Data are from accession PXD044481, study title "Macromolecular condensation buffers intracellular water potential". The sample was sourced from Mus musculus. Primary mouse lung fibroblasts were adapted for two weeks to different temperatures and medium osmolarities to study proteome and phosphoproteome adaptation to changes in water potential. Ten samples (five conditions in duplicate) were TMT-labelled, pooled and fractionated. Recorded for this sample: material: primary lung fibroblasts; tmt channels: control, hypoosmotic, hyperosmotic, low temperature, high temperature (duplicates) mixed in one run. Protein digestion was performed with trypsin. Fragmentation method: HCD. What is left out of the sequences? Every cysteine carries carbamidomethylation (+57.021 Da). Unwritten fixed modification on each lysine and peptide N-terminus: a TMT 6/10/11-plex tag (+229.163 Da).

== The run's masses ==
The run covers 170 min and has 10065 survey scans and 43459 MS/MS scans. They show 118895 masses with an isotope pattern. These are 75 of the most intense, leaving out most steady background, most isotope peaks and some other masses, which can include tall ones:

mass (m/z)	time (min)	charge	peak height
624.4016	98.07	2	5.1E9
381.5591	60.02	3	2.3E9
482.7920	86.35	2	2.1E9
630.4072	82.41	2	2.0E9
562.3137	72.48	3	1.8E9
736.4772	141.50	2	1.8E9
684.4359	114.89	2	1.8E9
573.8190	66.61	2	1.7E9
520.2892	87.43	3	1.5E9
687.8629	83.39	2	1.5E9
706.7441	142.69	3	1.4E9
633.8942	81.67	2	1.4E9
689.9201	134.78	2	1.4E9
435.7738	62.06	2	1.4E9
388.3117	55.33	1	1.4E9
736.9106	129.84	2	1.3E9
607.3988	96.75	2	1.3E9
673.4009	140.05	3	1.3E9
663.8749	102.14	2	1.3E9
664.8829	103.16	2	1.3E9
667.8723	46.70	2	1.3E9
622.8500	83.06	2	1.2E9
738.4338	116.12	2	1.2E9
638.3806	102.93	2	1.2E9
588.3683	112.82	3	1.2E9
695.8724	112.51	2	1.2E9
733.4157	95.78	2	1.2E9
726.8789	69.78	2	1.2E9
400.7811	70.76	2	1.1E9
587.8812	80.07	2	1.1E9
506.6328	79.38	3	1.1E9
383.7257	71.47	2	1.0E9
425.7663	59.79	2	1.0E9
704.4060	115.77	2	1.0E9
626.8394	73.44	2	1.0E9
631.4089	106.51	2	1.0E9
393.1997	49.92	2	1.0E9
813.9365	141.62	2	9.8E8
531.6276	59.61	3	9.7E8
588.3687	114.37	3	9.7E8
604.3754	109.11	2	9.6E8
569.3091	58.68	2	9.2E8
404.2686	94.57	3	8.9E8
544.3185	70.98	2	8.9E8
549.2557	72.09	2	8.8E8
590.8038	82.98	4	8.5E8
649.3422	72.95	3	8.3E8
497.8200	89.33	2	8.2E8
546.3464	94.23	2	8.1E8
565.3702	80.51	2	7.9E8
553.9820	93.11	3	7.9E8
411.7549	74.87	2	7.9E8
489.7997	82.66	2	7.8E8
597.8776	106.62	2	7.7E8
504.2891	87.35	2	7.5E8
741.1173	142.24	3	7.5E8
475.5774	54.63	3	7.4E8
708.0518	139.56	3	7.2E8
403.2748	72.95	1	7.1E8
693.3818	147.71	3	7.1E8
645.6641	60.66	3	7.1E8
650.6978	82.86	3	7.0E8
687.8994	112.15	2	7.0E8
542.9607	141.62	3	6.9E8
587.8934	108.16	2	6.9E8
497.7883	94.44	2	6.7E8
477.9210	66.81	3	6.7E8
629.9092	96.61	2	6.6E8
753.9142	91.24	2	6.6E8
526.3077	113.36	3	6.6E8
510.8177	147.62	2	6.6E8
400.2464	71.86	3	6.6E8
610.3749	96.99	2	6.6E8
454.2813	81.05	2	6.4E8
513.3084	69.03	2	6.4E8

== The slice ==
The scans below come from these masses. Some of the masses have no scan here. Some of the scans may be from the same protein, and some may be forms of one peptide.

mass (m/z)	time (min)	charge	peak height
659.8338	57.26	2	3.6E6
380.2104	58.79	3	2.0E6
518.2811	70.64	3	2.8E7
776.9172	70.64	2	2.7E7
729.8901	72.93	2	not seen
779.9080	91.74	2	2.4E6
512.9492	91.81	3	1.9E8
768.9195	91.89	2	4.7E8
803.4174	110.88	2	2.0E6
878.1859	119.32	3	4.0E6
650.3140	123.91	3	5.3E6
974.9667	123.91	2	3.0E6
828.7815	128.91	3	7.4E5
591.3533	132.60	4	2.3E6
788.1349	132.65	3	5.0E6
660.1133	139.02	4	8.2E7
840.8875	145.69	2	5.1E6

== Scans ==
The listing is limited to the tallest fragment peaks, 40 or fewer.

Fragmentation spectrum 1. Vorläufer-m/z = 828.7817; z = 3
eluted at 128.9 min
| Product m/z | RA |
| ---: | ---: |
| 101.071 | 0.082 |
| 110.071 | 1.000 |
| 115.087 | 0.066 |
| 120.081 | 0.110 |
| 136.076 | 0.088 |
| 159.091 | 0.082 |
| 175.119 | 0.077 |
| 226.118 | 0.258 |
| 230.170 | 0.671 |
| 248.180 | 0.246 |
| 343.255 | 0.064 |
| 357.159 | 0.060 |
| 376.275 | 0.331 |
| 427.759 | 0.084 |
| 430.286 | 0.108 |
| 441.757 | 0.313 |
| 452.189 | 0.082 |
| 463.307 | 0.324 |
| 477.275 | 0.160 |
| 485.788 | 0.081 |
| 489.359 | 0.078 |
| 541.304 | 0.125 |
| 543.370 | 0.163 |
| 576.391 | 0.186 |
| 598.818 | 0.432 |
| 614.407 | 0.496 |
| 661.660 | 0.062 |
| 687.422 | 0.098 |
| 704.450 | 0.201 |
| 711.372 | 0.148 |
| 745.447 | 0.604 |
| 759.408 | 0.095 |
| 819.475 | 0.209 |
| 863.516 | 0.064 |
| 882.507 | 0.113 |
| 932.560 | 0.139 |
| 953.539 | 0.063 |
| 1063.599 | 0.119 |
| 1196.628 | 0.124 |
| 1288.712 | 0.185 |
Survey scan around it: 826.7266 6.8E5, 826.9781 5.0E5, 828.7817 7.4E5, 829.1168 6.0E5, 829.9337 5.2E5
Best hit: SILAMHAQDPQMLDQLSK
Estimated probability: 98%
Close rivals: nothing close
From: LIM domain-binding protein 1 (Ldb1, P70662)
Interpreted peaks: immonium H = 110.071 | intact tag = 230.170 | b5 = 745.447 | b4 = 614.407 | b9++ = 598.818 | y1 = 376.275 | y2 = 463.307 | b6++ = 441.757 | internal-PQ = 226.118 | y5 = 819.475 | y4 = 704.450 | y3 = 576.391 | y9 = 1288.712 | b3 = 543.370 | b7++ = 477.275 | b11++ = 711.372 | y6 = 932.560 | b8++ = 541.304 | b9 = 1196.628 | y7 = 1063.599 | b6 = 882.507 | b2 = 430.286 | y4-NH3 = 687.422 | immonium Q = 101.071 | internal-HAQD = 452.189 | b7 = 953.539 | internal-PQM = 357.159

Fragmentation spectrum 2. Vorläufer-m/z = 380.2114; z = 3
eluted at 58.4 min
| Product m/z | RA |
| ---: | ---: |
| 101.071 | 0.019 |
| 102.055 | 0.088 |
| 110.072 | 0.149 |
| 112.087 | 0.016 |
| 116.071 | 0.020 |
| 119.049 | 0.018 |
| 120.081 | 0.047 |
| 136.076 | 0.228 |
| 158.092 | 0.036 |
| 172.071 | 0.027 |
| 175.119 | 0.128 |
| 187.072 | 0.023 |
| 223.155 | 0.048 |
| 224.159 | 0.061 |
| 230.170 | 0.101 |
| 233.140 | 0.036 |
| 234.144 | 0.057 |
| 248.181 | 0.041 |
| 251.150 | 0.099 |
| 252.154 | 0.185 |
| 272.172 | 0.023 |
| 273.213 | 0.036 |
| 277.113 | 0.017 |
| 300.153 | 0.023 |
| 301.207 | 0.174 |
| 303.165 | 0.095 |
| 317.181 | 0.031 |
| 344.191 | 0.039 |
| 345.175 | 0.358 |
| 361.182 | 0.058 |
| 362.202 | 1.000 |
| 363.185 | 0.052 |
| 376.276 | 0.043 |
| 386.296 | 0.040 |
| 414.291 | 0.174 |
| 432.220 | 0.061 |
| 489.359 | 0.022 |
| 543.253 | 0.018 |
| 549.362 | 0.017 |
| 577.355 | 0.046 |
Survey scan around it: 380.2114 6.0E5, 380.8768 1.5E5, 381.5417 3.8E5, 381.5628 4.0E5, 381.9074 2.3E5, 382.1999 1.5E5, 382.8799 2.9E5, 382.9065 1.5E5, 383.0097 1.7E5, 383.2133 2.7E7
Best hit: ALYEAGER via the M+1 peak
Estimated probability: 90%
Close rivals: nothing close
From: Annexin A1 (Anxa1, P10107)
Interpreted peaks: immonium Y = 136.076 | b2 = 414.291 | b1 = 301.207 | y1 = 175.119 | intact tag = 230.170 | immonium E = 102.055 | y4 = 432.220 | y3 = 361.182 | b3 = 577.355 | a2 = 386.296 | y1-NH3 = 158.092 | a1 = 273.213 | y5-H2O = 543.253 | a3 = 549.362 | immonium R-NH3 = 112.087

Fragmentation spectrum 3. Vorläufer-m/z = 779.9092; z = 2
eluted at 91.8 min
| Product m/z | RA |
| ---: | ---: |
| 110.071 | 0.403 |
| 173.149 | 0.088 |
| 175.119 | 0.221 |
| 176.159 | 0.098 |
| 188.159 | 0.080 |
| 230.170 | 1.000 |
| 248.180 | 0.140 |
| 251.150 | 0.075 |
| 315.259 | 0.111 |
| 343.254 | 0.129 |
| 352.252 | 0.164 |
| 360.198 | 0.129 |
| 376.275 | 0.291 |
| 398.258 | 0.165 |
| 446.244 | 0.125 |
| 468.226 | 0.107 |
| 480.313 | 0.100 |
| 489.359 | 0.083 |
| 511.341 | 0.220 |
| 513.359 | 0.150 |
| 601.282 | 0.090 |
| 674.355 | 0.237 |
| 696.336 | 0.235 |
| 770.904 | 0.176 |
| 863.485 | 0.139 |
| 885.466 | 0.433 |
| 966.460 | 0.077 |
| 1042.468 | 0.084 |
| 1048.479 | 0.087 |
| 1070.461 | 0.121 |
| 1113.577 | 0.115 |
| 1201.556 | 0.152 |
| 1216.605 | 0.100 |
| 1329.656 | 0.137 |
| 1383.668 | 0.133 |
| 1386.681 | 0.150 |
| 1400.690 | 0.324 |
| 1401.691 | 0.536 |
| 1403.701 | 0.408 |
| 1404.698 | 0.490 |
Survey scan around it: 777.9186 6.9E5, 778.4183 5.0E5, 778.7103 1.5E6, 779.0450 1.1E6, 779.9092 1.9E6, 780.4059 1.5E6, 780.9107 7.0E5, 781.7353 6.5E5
Best hit: SEIDMNEIK with a sodium ion in place of a proton (+21.982 Da) (unlocalised)
Estimated probability: 90%
Close rivals: nothing close
From: Annexin A1 (Anxa1, P10107)
Interpreted peaks: intact tag = 230.170 | y5 = 885.466 | y1 = 376.275 | b4 = 674.355 | parent-H2O++ = 770.904 | b2 = 446.244 | b7 = 1070.461 | y7 = 1113.577 | a7 = 1042.468 | y2 = 489.359

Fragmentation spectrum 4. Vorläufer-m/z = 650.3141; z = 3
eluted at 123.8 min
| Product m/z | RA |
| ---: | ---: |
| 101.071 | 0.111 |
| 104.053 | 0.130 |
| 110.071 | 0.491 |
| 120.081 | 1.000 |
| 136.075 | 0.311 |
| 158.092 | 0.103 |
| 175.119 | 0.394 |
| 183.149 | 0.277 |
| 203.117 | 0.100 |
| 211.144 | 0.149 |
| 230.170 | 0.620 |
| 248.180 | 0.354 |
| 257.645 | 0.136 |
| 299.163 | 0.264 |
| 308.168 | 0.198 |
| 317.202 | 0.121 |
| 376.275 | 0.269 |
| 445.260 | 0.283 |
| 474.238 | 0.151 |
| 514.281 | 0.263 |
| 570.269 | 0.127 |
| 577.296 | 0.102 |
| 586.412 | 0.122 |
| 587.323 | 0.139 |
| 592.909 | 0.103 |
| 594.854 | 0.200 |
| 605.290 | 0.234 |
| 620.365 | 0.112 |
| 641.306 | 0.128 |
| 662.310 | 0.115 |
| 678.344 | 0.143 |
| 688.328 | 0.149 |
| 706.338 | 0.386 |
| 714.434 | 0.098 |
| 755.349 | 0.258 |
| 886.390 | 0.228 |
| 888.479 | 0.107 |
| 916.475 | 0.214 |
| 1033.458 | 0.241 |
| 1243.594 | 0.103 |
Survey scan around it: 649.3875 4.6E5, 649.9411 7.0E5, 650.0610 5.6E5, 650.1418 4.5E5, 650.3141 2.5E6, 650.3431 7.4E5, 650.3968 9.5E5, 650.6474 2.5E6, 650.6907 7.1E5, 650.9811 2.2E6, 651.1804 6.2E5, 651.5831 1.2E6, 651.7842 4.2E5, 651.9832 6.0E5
Best hit: SQCTPLFMNAYTMR
Estimated probability: 99%
Close rivals: nothing close
From: Methylthioribulose-1-phosphate dehydratase (Apip, Q9WVQ5)
Interpreted peaks: immonium F = 120.081 | intact tag = 230.170 | y1 = 175.119 | b4 = 706.338 | immonium Y = 136.075 | b2 = 445.260 | internal-PL-CO = 183.149 | y6 = 755.349 | y8 = 1033.458 | b3 = 605.290 | y7 = 886.390 | b6 = 916.475 | b4-H2O = 688.328 | internal-PL = 211.144 | a4 = 678.344 | immonium M = 104.053 | y5 = 641.306 | y4 = 570.269 | b1 = 317.202 | immonium Q = 101.071 | a6 = 888.479 | y1-NH3 = 158.092 | y10 = 1243.594 | a3 = 577.296

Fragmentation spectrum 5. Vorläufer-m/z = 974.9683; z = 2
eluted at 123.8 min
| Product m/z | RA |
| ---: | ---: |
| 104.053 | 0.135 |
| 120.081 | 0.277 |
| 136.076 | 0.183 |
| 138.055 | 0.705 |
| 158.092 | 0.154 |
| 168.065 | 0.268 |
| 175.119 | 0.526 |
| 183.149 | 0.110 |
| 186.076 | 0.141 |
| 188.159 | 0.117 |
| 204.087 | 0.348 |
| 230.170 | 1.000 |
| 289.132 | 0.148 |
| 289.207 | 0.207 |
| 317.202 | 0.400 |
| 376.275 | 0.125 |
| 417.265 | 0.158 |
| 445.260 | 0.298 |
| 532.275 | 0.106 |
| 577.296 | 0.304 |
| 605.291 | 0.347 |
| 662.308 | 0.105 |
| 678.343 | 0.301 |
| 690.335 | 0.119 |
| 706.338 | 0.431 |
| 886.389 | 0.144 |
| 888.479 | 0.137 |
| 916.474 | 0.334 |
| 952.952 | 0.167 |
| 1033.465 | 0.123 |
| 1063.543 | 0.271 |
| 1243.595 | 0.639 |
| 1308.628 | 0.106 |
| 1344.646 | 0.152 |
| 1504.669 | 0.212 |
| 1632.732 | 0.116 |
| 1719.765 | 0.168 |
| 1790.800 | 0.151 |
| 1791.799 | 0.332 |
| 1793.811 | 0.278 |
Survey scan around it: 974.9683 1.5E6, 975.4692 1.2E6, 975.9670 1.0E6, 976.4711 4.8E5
Same neutral mass as scan 4, at another charge and at about the same time. The peaks in common include that scan's b2, b3, b4, b6, y1, y7, y8 and y10.
Best hit: SQCTPLFMNAYTMR
Estimated probability: 99%
Close rivals: nothing close
From: Methylthioribulose-1-phosphate dehydratase (Apip, Q9WVQ5)
Interpreted peaks: intact tag = 230.170 | y10 = 1243.595 | y1 = 175.119 | b4 = 706.338 | b1 = 317.202 | b3 = 605.291 | b6 = 916.474 | a3 = 577.296 | a4 = 678.343 | b2 = 445.260 | immonium F = 120.081 | b7 = 1063.543 | y12 = 1504.669 | a1 = 289.207 | immonium Y = 136.076 | a2 = 417.265 | y1-NH3 = 158.092 | y11 = 1344.646 | y2-NH3 = 289.132 | y7 = 886.389 | a6 = 888.479 | immonium M = 104.053 | y8 = 1033.465 | y13 = 1632.732 | b9 = 1308.628

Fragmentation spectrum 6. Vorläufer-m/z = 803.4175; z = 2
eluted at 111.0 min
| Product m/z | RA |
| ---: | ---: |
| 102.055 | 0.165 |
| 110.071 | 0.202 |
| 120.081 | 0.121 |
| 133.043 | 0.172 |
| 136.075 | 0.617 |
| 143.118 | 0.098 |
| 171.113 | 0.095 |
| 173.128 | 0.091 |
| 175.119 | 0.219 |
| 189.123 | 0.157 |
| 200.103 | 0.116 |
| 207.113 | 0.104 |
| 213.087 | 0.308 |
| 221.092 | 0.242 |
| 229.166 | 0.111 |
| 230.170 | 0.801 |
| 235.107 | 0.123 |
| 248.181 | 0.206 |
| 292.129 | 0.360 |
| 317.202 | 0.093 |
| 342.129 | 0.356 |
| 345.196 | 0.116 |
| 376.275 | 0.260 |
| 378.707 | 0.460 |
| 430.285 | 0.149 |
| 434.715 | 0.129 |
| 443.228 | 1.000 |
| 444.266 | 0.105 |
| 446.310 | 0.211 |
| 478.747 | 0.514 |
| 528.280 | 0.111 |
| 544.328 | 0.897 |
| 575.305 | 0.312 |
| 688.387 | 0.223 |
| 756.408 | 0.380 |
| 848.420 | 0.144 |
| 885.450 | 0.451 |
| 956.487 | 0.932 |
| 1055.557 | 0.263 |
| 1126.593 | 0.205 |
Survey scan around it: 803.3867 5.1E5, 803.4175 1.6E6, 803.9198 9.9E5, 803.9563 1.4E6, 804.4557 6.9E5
Best hit: SINPDEAVAYGAAV
Estimated probability: 99%
Close rivals: nothing close
From: Heat shock cognate 71 kDa protein (Hspa8, P63017) (or a close relative)
Interpreted peaks: b7 = 956.487 | b3 = 544.328 | intact tag = 230.170 | immonium Y = 136.075 | b6 = 885.450 | b5 = 756.408 | internal-AYG = 292.129 | internal-PDE = 342.129 | b8 = 1055.557 | b9 = 1126.593 | immonium E = 102.055 | y2 = 189.123 | b2 = 430.285 | internal-GAA = 200.103 | y2-H2O = 171.113 | b1 = 317.202

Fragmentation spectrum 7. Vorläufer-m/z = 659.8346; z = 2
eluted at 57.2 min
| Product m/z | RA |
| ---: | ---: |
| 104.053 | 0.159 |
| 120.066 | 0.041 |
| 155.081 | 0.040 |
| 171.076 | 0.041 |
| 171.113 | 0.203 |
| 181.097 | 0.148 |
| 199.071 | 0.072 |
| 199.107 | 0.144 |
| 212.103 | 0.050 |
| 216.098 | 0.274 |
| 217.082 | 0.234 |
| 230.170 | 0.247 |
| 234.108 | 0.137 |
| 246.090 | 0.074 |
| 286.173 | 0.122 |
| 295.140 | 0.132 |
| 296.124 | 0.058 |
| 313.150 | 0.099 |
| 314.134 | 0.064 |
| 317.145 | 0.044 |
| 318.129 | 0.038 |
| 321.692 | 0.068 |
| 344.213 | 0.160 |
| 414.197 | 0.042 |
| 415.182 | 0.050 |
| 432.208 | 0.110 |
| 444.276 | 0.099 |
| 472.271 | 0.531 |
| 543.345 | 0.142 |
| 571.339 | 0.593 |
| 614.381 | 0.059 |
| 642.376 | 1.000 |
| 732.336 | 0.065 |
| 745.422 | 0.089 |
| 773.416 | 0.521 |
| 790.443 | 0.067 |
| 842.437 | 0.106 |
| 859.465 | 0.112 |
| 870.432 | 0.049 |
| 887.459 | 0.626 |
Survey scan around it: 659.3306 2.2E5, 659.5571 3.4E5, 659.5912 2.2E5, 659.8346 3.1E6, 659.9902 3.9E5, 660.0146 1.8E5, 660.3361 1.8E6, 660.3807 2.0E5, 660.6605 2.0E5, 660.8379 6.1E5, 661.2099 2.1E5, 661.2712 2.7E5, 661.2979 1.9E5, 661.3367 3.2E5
Best hit: NQVAMNPTNT
Estimated probability: 99%
Close rivals: nothing close
From: Heat shock cognate 71 kDa protein (Hspa8, P63017) (or a close relative)
Interpreted peaks: b4 = 642.376 | b6 = 887.459 | b3 = 571.339 | b2 = 472.271 | b5 = 773.416 | y2-H2O = 216.098 | intact tag = 230.170 | y2-NH3 = 217.082 | internal-VA = 171.113 | b1 = 344.213 | immonium M = 104.053 | internal-PT-H2O = 181.097 | internal-PT = 199.107 | a3 = 543.345 | y2 = 234.108 | internal-NPT-H2O = 295.140 | a6 = 859.465 | y4 = 432.208 | internal-NPT = 313.150 | a2 = 444.276 | a5 = 745.422 | internal-MN = 246.090 | a4 = 614.381 | internal-NP = 212.103 | y4-NH3 = 415.182 | b6-NH3 = 870.432 | y3-H2O = 317.145 | y4-H2O = 414.197 | y1 = 120.066 | y3-NH3 = 318.129

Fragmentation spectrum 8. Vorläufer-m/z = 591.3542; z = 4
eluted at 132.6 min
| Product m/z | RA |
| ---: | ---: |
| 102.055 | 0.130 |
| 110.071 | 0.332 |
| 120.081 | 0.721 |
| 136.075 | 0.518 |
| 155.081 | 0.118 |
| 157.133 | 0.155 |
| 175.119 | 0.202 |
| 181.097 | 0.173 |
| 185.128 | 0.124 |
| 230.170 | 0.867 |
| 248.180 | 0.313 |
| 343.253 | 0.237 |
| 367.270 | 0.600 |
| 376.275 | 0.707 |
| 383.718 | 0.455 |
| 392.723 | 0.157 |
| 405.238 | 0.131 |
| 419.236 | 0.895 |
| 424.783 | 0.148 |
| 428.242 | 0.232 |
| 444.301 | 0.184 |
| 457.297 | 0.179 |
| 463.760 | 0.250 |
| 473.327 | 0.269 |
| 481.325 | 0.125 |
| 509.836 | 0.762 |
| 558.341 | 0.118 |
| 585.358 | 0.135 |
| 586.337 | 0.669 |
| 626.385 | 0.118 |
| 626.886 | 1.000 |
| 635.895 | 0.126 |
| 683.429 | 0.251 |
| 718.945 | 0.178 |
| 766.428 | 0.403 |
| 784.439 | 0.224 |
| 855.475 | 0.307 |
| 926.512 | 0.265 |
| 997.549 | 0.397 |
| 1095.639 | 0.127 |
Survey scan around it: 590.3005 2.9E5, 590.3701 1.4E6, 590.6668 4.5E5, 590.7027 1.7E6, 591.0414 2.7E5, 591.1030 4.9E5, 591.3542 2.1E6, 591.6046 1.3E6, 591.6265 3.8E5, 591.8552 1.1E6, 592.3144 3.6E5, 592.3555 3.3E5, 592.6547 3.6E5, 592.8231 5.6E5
Best hit: INEPTAAAIAYGLDKK
Estimated probability: 99%
Close rivals: nothing close
From: Heat shock cognate 71 kDa protein (Hspa8, P63017) (or a close relative)
Interpreted peaks: y7++ = 626.886 | intact tag = 230.170 | y5++ = 509.836 | y1 = 376.275 | b3 = 586.337 | y2++ = 367.270 | immonium Y = 136.075 | b5-H2O = 766.428 | b8 = 997.549 | b6 = 855.475 | b7 = 926.512 | y8++ = 683.429 | b1 = 343.253 | b5 = 784.439 | b2 = 457.297 | y9++ = 718.945 | internal-AI-CO = 157.133 | y3++ = 424.783 | immonium E = 102.055 | y4++ = 481.325 | internal-AI = 185.128 | a3 = 558.341

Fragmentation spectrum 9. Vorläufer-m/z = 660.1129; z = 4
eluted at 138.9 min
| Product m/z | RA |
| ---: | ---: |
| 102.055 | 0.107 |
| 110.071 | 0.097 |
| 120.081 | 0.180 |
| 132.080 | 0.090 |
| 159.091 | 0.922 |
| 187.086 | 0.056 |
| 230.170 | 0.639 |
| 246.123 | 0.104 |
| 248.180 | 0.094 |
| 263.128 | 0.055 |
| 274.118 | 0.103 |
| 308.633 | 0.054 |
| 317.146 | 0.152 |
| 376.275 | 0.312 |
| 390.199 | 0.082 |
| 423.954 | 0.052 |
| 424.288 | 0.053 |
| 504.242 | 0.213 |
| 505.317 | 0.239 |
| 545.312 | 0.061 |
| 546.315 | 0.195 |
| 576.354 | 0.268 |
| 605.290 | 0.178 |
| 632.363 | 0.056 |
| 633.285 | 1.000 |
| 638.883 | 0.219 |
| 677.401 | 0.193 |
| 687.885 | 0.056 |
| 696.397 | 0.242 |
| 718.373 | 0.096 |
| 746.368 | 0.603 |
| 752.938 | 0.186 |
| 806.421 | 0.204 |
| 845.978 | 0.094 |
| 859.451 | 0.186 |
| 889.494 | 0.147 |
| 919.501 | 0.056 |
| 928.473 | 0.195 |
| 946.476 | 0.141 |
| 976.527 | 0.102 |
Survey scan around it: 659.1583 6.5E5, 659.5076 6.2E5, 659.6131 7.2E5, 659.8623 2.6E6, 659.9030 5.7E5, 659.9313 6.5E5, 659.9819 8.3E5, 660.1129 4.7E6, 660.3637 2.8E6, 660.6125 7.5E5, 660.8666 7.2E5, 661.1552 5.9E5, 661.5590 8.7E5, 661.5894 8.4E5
Best hit: CNEIISWLDKNQTAEK via the M+1 peak
Estimated probability: 99%
Close rivals: nothing close
From: Heat shock cognate 71 kDa protein (Hspa8, P63017)
Interpreted peaks: b3 = 633.285 | immonium W = 159.091 | intact tag = 230.170 | b4 = 746.368 | y1 = 376.275 | y3 = 576.354 | y8++ = 696.397 | y2 = 505.317 | y7++ = 638.883 | b2 = 504.242 | b6-H2O = 928.473 | y4 = 677.401 | y9++ = 752.938 | b5 = 859.451 | a3 = 605.290 | y11++ = 889.494 | b6 = 946.476 | immonium E = 102.055 | internal-SW-CO = 246.123 | internal-SW = 274.118 | a4 = 718.373 | y10++ = 845.978 | b1 = 390.199 | y6 = 919.501 | y8-NH3++ = 687.885

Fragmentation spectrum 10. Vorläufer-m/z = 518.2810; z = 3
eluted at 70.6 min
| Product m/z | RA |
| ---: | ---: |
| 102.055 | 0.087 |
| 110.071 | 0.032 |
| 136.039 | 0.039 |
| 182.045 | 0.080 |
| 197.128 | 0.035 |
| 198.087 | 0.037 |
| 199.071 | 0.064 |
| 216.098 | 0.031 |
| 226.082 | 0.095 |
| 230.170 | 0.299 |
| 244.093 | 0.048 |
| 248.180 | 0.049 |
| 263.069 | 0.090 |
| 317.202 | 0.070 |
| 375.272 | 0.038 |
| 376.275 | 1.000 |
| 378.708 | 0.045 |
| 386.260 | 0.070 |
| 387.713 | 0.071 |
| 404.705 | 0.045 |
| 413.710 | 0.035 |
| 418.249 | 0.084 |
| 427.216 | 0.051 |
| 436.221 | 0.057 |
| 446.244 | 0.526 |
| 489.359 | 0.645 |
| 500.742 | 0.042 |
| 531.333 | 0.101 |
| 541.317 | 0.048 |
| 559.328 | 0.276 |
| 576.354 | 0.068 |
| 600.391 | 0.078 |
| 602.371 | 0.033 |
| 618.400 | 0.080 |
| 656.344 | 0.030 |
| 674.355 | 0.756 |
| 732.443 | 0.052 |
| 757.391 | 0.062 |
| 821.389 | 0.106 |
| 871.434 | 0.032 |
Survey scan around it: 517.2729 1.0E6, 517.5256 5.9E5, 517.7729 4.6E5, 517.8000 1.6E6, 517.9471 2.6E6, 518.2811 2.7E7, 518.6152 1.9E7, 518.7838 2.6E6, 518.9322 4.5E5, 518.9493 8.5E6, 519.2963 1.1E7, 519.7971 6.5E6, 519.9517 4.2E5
Against scan 3, this peptide measures about 5.98 Da lighter. Shared peaks include that scan's b2, b4, y1 and y2.
Best hit: SEIDM(ox)NEIK
Estimated probability: 99%
Close rivals: nothing close
From: Annexin A1 (Anxa1, P10107)
Interpreted peaks: y1 = 376.275 | b4 = 674.355 | y2 = 489.359 | b2 = 446.244 | intact tag = 230.170 | b3 = 559.328 | b5 = 821.389 | a3 = 531.333 | internal-NE-H2O = 226.082 | internal-DM(ox) = 263.069 | immonium E = 102.055 | a2 = 418.249 | y3 = 618.400 | y3-H2O = 600.391 | b1 = 317.202 | b5-CH4SO = 757.391 | y4 = 732.443 | b3-H2O = 541.317 | internal-NE = 244.093 | b6-CH4SO = 871.434 | internal-NE-CO = 216.098 | b4-H2O = 656.344

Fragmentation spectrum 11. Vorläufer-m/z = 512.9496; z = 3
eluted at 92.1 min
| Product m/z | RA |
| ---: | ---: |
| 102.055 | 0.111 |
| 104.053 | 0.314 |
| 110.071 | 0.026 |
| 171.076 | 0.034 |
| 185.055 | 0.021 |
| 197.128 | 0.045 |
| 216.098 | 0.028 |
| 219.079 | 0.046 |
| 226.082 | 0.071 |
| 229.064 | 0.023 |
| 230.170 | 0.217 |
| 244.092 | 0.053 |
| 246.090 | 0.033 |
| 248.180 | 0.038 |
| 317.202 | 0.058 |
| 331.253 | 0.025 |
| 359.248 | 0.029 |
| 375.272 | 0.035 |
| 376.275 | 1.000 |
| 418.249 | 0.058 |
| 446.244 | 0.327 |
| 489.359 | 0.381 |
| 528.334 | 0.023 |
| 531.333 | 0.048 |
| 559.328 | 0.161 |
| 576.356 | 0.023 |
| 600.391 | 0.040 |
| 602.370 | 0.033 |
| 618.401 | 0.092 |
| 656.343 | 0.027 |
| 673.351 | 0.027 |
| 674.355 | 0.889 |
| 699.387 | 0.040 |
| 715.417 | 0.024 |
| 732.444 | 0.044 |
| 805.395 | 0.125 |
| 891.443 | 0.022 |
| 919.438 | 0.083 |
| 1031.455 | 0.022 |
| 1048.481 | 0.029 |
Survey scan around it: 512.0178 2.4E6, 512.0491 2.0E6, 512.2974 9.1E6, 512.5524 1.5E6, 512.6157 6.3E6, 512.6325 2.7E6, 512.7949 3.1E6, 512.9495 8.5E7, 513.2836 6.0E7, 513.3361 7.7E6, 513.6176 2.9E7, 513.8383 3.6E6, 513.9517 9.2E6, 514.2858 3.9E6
Compared with scan 10, this peptide measures about 15.99 Da lighter. The peaks in common include that scan's b1, b2, b3, b4, y1, y2, y3 and y4. Moved by the same mass: scan 10's b5 to 805.395.
Best hit: SEIDMNEIK
Estimated probability: 99%
Close rivals: nothing close
From: Annexin A1 (Anxa1, P10107)
Interpreted peaks: y1 = 376.275 | b4 = 674.355 | y2 = 489.359 | b2 = 446.244 | immonium M = 104.053 | intact tag = 230.170 | b3 = 559.328 | b5 = 805.395 | immonium E = 102.055 | y3 = 618.401 | b6 = 919.438 | internal-NE-H2O = 226.082 | b1 = 317.202 | a2 = 418.249 | internal-NE = 244.092 | a3 = 531.333 | y4 = 732.444 | y3-H2O = 600.391 | internal-MN = 246.090 | y1-NH3 = 359.248 | b7 = 1048.481 | internal-NE-CO = 216.098 | b4-H2O = 656.343 | y4-NH3 = 715.417 | b7-NH3 = 1031.455 | a6 = 891.443

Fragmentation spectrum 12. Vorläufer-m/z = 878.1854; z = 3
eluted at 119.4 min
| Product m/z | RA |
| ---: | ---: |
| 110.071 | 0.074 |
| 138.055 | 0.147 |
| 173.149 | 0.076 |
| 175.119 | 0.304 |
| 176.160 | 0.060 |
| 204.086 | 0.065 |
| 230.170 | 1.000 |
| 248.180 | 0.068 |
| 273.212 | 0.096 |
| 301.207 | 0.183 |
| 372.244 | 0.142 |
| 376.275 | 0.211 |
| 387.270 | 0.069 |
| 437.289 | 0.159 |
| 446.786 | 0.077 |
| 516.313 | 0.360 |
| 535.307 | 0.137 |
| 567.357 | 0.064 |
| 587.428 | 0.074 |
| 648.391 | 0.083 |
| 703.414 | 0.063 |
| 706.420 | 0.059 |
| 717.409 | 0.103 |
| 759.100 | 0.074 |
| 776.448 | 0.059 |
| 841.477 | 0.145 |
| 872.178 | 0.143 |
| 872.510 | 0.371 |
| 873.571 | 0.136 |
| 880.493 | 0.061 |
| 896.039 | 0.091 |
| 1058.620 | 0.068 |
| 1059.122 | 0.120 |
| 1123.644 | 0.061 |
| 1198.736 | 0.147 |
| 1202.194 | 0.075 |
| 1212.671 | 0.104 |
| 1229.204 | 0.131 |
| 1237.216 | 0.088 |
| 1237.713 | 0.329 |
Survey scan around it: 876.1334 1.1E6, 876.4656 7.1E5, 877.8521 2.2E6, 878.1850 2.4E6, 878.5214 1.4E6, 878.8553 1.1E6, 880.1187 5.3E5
Best hit: AAYLQENGKPLDEVLRK via the M+1 peak
Estimated probability: 98%
Close rivals: nothing close
From: Annexin A1 (Anxa1, P10107)
Interpreted peaks: intact tag = 230.170 | parent-NH3+++ isotope = 872.510 | y1 = 376.275 | b1 = 301.207 | y5++ = 437.289 | y8 = 1198.736 | parent-NH3+++ = 872.178 | b2 = 372.244 | b3 = 535.307 | y5 = 873.571 | b9++ = 717.409 | a1 = 273.212 | b4 = 648.391 | b5 = 776.448

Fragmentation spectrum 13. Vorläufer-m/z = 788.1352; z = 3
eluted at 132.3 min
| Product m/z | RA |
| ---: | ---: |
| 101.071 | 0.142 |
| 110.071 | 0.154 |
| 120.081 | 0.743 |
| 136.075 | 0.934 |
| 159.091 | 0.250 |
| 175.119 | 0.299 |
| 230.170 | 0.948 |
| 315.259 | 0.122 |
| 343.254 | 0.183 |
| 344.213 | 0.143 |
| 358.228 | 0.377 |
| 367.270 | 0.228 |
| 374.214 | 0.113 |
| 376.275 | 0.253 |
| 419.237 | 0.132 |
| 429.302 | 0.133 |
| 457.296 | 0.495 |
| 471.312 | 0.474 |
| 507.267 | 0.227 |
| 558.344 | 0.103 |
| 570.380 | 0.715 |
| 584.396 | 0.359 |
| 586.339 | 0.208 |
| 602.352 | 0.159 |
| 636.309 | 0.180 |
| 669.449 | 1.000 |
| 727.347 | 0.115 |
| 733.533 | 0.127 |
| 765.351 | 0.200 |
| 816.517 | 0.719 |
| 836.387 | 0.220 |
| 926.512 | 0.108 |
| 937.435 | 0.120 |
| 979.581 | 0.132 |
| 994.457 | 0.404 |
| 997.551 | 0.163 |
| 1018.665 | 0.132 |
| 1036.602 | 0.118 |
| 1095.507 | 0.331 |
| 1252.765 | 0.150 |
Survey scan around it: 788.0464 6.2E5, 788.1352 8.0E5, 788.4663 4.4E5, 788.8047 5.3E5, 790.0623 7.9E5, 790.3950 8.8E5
Same neutral mass as scan 8, in a different charge state and at about the same time. Shared peaks include that scan's b1, b2, b3, b7, b8, y1 and y2++.
Best hit: INEPTAAAIAYGLDKK
Estimated probability: 99%
Close rivals: nothing close
From: Heat shock cognate 71 kDa protein (Hspa8, P63017) (or a close relative)
Interpreted peaks: intact tag = 230.170 | immonium Y = 136.075 | b2 = 457.296 | y1 = 376.275 | y2++ = 367.270 | b3 = 586.339 | b1 = 343.254 | b8 = 997.551 | y7 = 1252.765 | a2 = 429.302 | y5 = 1018.665 | y2 = 733.533 | a1 = 315.259 | b7 = 926.512 | a3 = 558.344

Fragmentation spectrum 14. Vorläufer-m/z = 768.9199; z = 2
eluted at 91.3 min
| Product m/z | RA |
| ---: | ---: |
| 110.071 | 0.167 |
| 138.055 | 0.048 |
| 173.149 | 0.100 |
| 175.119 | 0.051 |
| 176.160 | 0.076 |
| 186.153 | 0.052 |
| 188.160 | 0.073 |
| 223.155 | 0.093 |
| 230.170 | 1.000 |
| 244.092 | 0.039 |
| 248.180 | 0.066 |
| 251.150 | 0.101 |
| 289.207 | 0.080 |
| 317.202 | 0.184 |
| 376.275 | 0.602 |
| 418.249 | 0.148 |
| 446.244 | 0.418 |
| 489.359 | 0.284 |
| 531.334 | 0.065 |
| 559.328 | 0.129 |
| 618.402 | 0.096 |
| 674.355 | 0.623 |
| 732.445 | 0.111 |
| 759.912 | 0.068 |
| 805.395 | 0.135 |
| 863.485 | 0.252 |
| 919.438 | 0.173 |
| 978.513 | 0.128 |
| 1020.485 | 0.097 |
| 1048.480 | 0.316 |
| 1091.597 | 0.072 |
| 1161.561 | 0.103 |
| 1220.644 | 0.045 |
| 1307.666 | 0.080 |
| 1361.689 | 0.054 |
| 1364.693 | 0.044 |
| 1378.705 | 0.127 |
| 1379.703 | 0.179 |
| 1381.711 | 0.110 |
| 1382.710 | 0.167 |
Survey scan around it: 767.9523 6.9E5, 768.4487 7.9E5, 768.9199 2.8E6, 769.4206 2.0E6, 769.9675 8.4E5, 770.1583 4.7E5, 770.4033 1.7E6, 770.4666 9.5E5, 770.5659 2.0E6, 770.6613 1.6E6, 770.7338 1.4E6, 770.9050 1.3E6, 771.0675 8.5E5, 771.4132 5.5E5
Same neutral mass as scan 11, at another charge. Recurring here: scan 11's b4, b5, b6, b7, y1, y2, y3 and y4.
Best hit: SEIDMNEIK
Estimated probability: 99%
Close rivals: nothing close
From: Annexin A1 (Anxa1, P10107)
Interpreted peaks: intact tag = 230.170 | b4 = 674.355 | y1 = 376.275 | b2 = 446.244 | b7 = 1048.480 | y2 = 489.359 | y5 = 863.485 | b1 = 317.202 | b6 = 919.438 | a2 = 418.249 | b5 = 805.395 | b3 = 559.328 | y6 = 978.513 | y4 = 732.445 | b8 = 1161.561 | a7 = 1020.485 | y3 = 618.402 | a1 = 289.207 | y7 = 1091.597 | parent-H2O++ = 759.912 | a3 = 531.334 | y8 = 1220.644 | internal-NE = 244.092

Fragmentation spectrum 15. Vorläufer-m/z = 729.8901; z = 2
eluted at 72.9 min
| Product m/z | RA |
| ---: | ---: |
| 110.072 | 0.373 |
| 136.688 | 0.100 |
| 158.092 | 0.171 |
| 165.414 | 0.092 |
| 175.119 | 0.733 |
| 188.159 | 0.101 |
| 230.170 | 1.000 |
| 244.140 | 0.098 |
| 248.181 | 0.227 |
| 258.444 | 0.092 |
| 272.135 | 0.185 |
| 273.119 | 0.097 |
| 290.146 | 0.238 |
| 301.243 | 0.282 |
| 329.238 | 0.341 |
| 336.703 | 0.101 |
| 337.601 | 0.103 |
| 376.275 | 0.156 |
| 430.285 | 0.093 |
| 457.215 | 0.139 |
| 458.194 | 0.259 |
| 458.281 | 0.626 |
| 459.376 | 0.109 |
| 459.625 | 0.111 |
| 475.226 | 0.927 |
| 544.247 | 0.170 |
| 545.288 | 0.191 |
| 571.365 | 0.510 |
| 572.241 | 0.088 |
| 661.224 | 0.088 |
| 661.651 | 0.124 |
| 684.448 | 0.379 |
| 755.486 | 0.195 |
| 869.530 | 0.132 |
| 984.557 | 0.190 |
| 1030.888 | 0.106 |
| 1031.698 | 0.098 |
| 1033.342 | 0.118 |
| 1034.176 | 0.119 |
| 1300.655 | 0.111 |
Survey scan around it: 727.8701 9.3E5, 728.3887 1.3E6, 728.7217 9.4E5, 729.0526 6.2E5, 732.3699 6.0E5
Best hit: VEIIANDQGN(deam)R
Estimated probability: 99%
Close rivals: nothing close
From: Heat shock cognate 71 kDa protein (Hspa8, P63017) (or a close relative)
Interpreted peaks: intact tag = 230.170 | y4 = 475.226 | y1 = 175.119 | b2 = 458.281 | b3 = 571.365 | b4 = 684.448 | b1 = 329.238 | a1 = 301.243 | y4-NH3 = 458.194 | y2 = 290.146 | b5 = 755.486 | b7 = 984.557 | y2-H2O = 272.135 | y1-NH3 = 158.092 | y4-H2O = 457.215 | b6 = 869.530 | y2-NH3 = 273.119 | a2 = 430.285 | y5-H2O = 572.241

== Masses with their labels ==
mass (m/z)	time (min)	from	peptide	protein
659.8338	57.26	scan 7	NQVAMNPTNT	Hspa8 (or a close relative)
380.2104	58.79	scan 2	ALYEAGER via the M+1 peak	Anxa1
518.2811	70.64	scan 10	SEIDM(ox)NEIK	Anxa1
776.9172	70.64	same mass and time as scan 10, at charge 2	SEIDM(ox)NEIK	Anxa1
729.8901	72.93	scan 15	VEIIANDQGN(deam)R	Hspa8 (or a close relative)
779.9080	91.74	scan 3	SEIDMNEIK with a sodium ion in place of a proton (+21.982 Da); the site is not settled	Anxa1
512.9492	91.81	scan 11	SEIDMNEIK	Anxa1
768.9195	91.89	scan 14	SEIDMNEIK	Anxa1
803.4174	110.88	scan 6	SINPDEAVAYGAAV	Hspa8 (or a close relative)
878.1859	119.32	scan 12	AAYLQENGKPLDEVLRK via the M+1 peak	Anxa1
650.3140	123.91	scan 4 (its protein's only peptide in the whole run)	SQCTPLFMNAYTMR	Apip (rests on one peptide)
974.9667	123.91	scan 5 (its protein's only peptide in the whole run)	SQCTPLFMNAYTMR	Apip (rests on one peptide)
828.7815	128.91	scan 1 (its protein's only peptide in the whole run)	SILAMHAQDPQMLDQLSK	Ldb1 (rests on one peptide)
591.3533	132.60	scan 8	INEPTAAAIAYGLDKK	Hspa8 (or a close relative)
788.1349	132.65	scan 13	INEPTAAAIAYGLDKK	Hspa8 (or a close relative)
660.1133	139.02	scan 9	CNEIISWLDKNQTAEK via the M+1 peak	Hspa8
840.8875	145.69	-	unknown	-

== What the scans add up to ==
- Scans 2, 3, 10, 11, 12 and 14: 3 peptides of Annexin A1 (Anxa1, P10107). These scans cover residues 82-98, 205-212 and 304-312 of its 346 residues.
- Scans 6, 7, 8, 9, 13 and 15: 5 peptides of Heat shock cognate 71 kDa protein (Hspa8, P63017). These scans cover residues 26-36, 57-66, 173-188, 362-375 and 574-589 of its 646 residues. 4 of the peptides could also come from a close relative.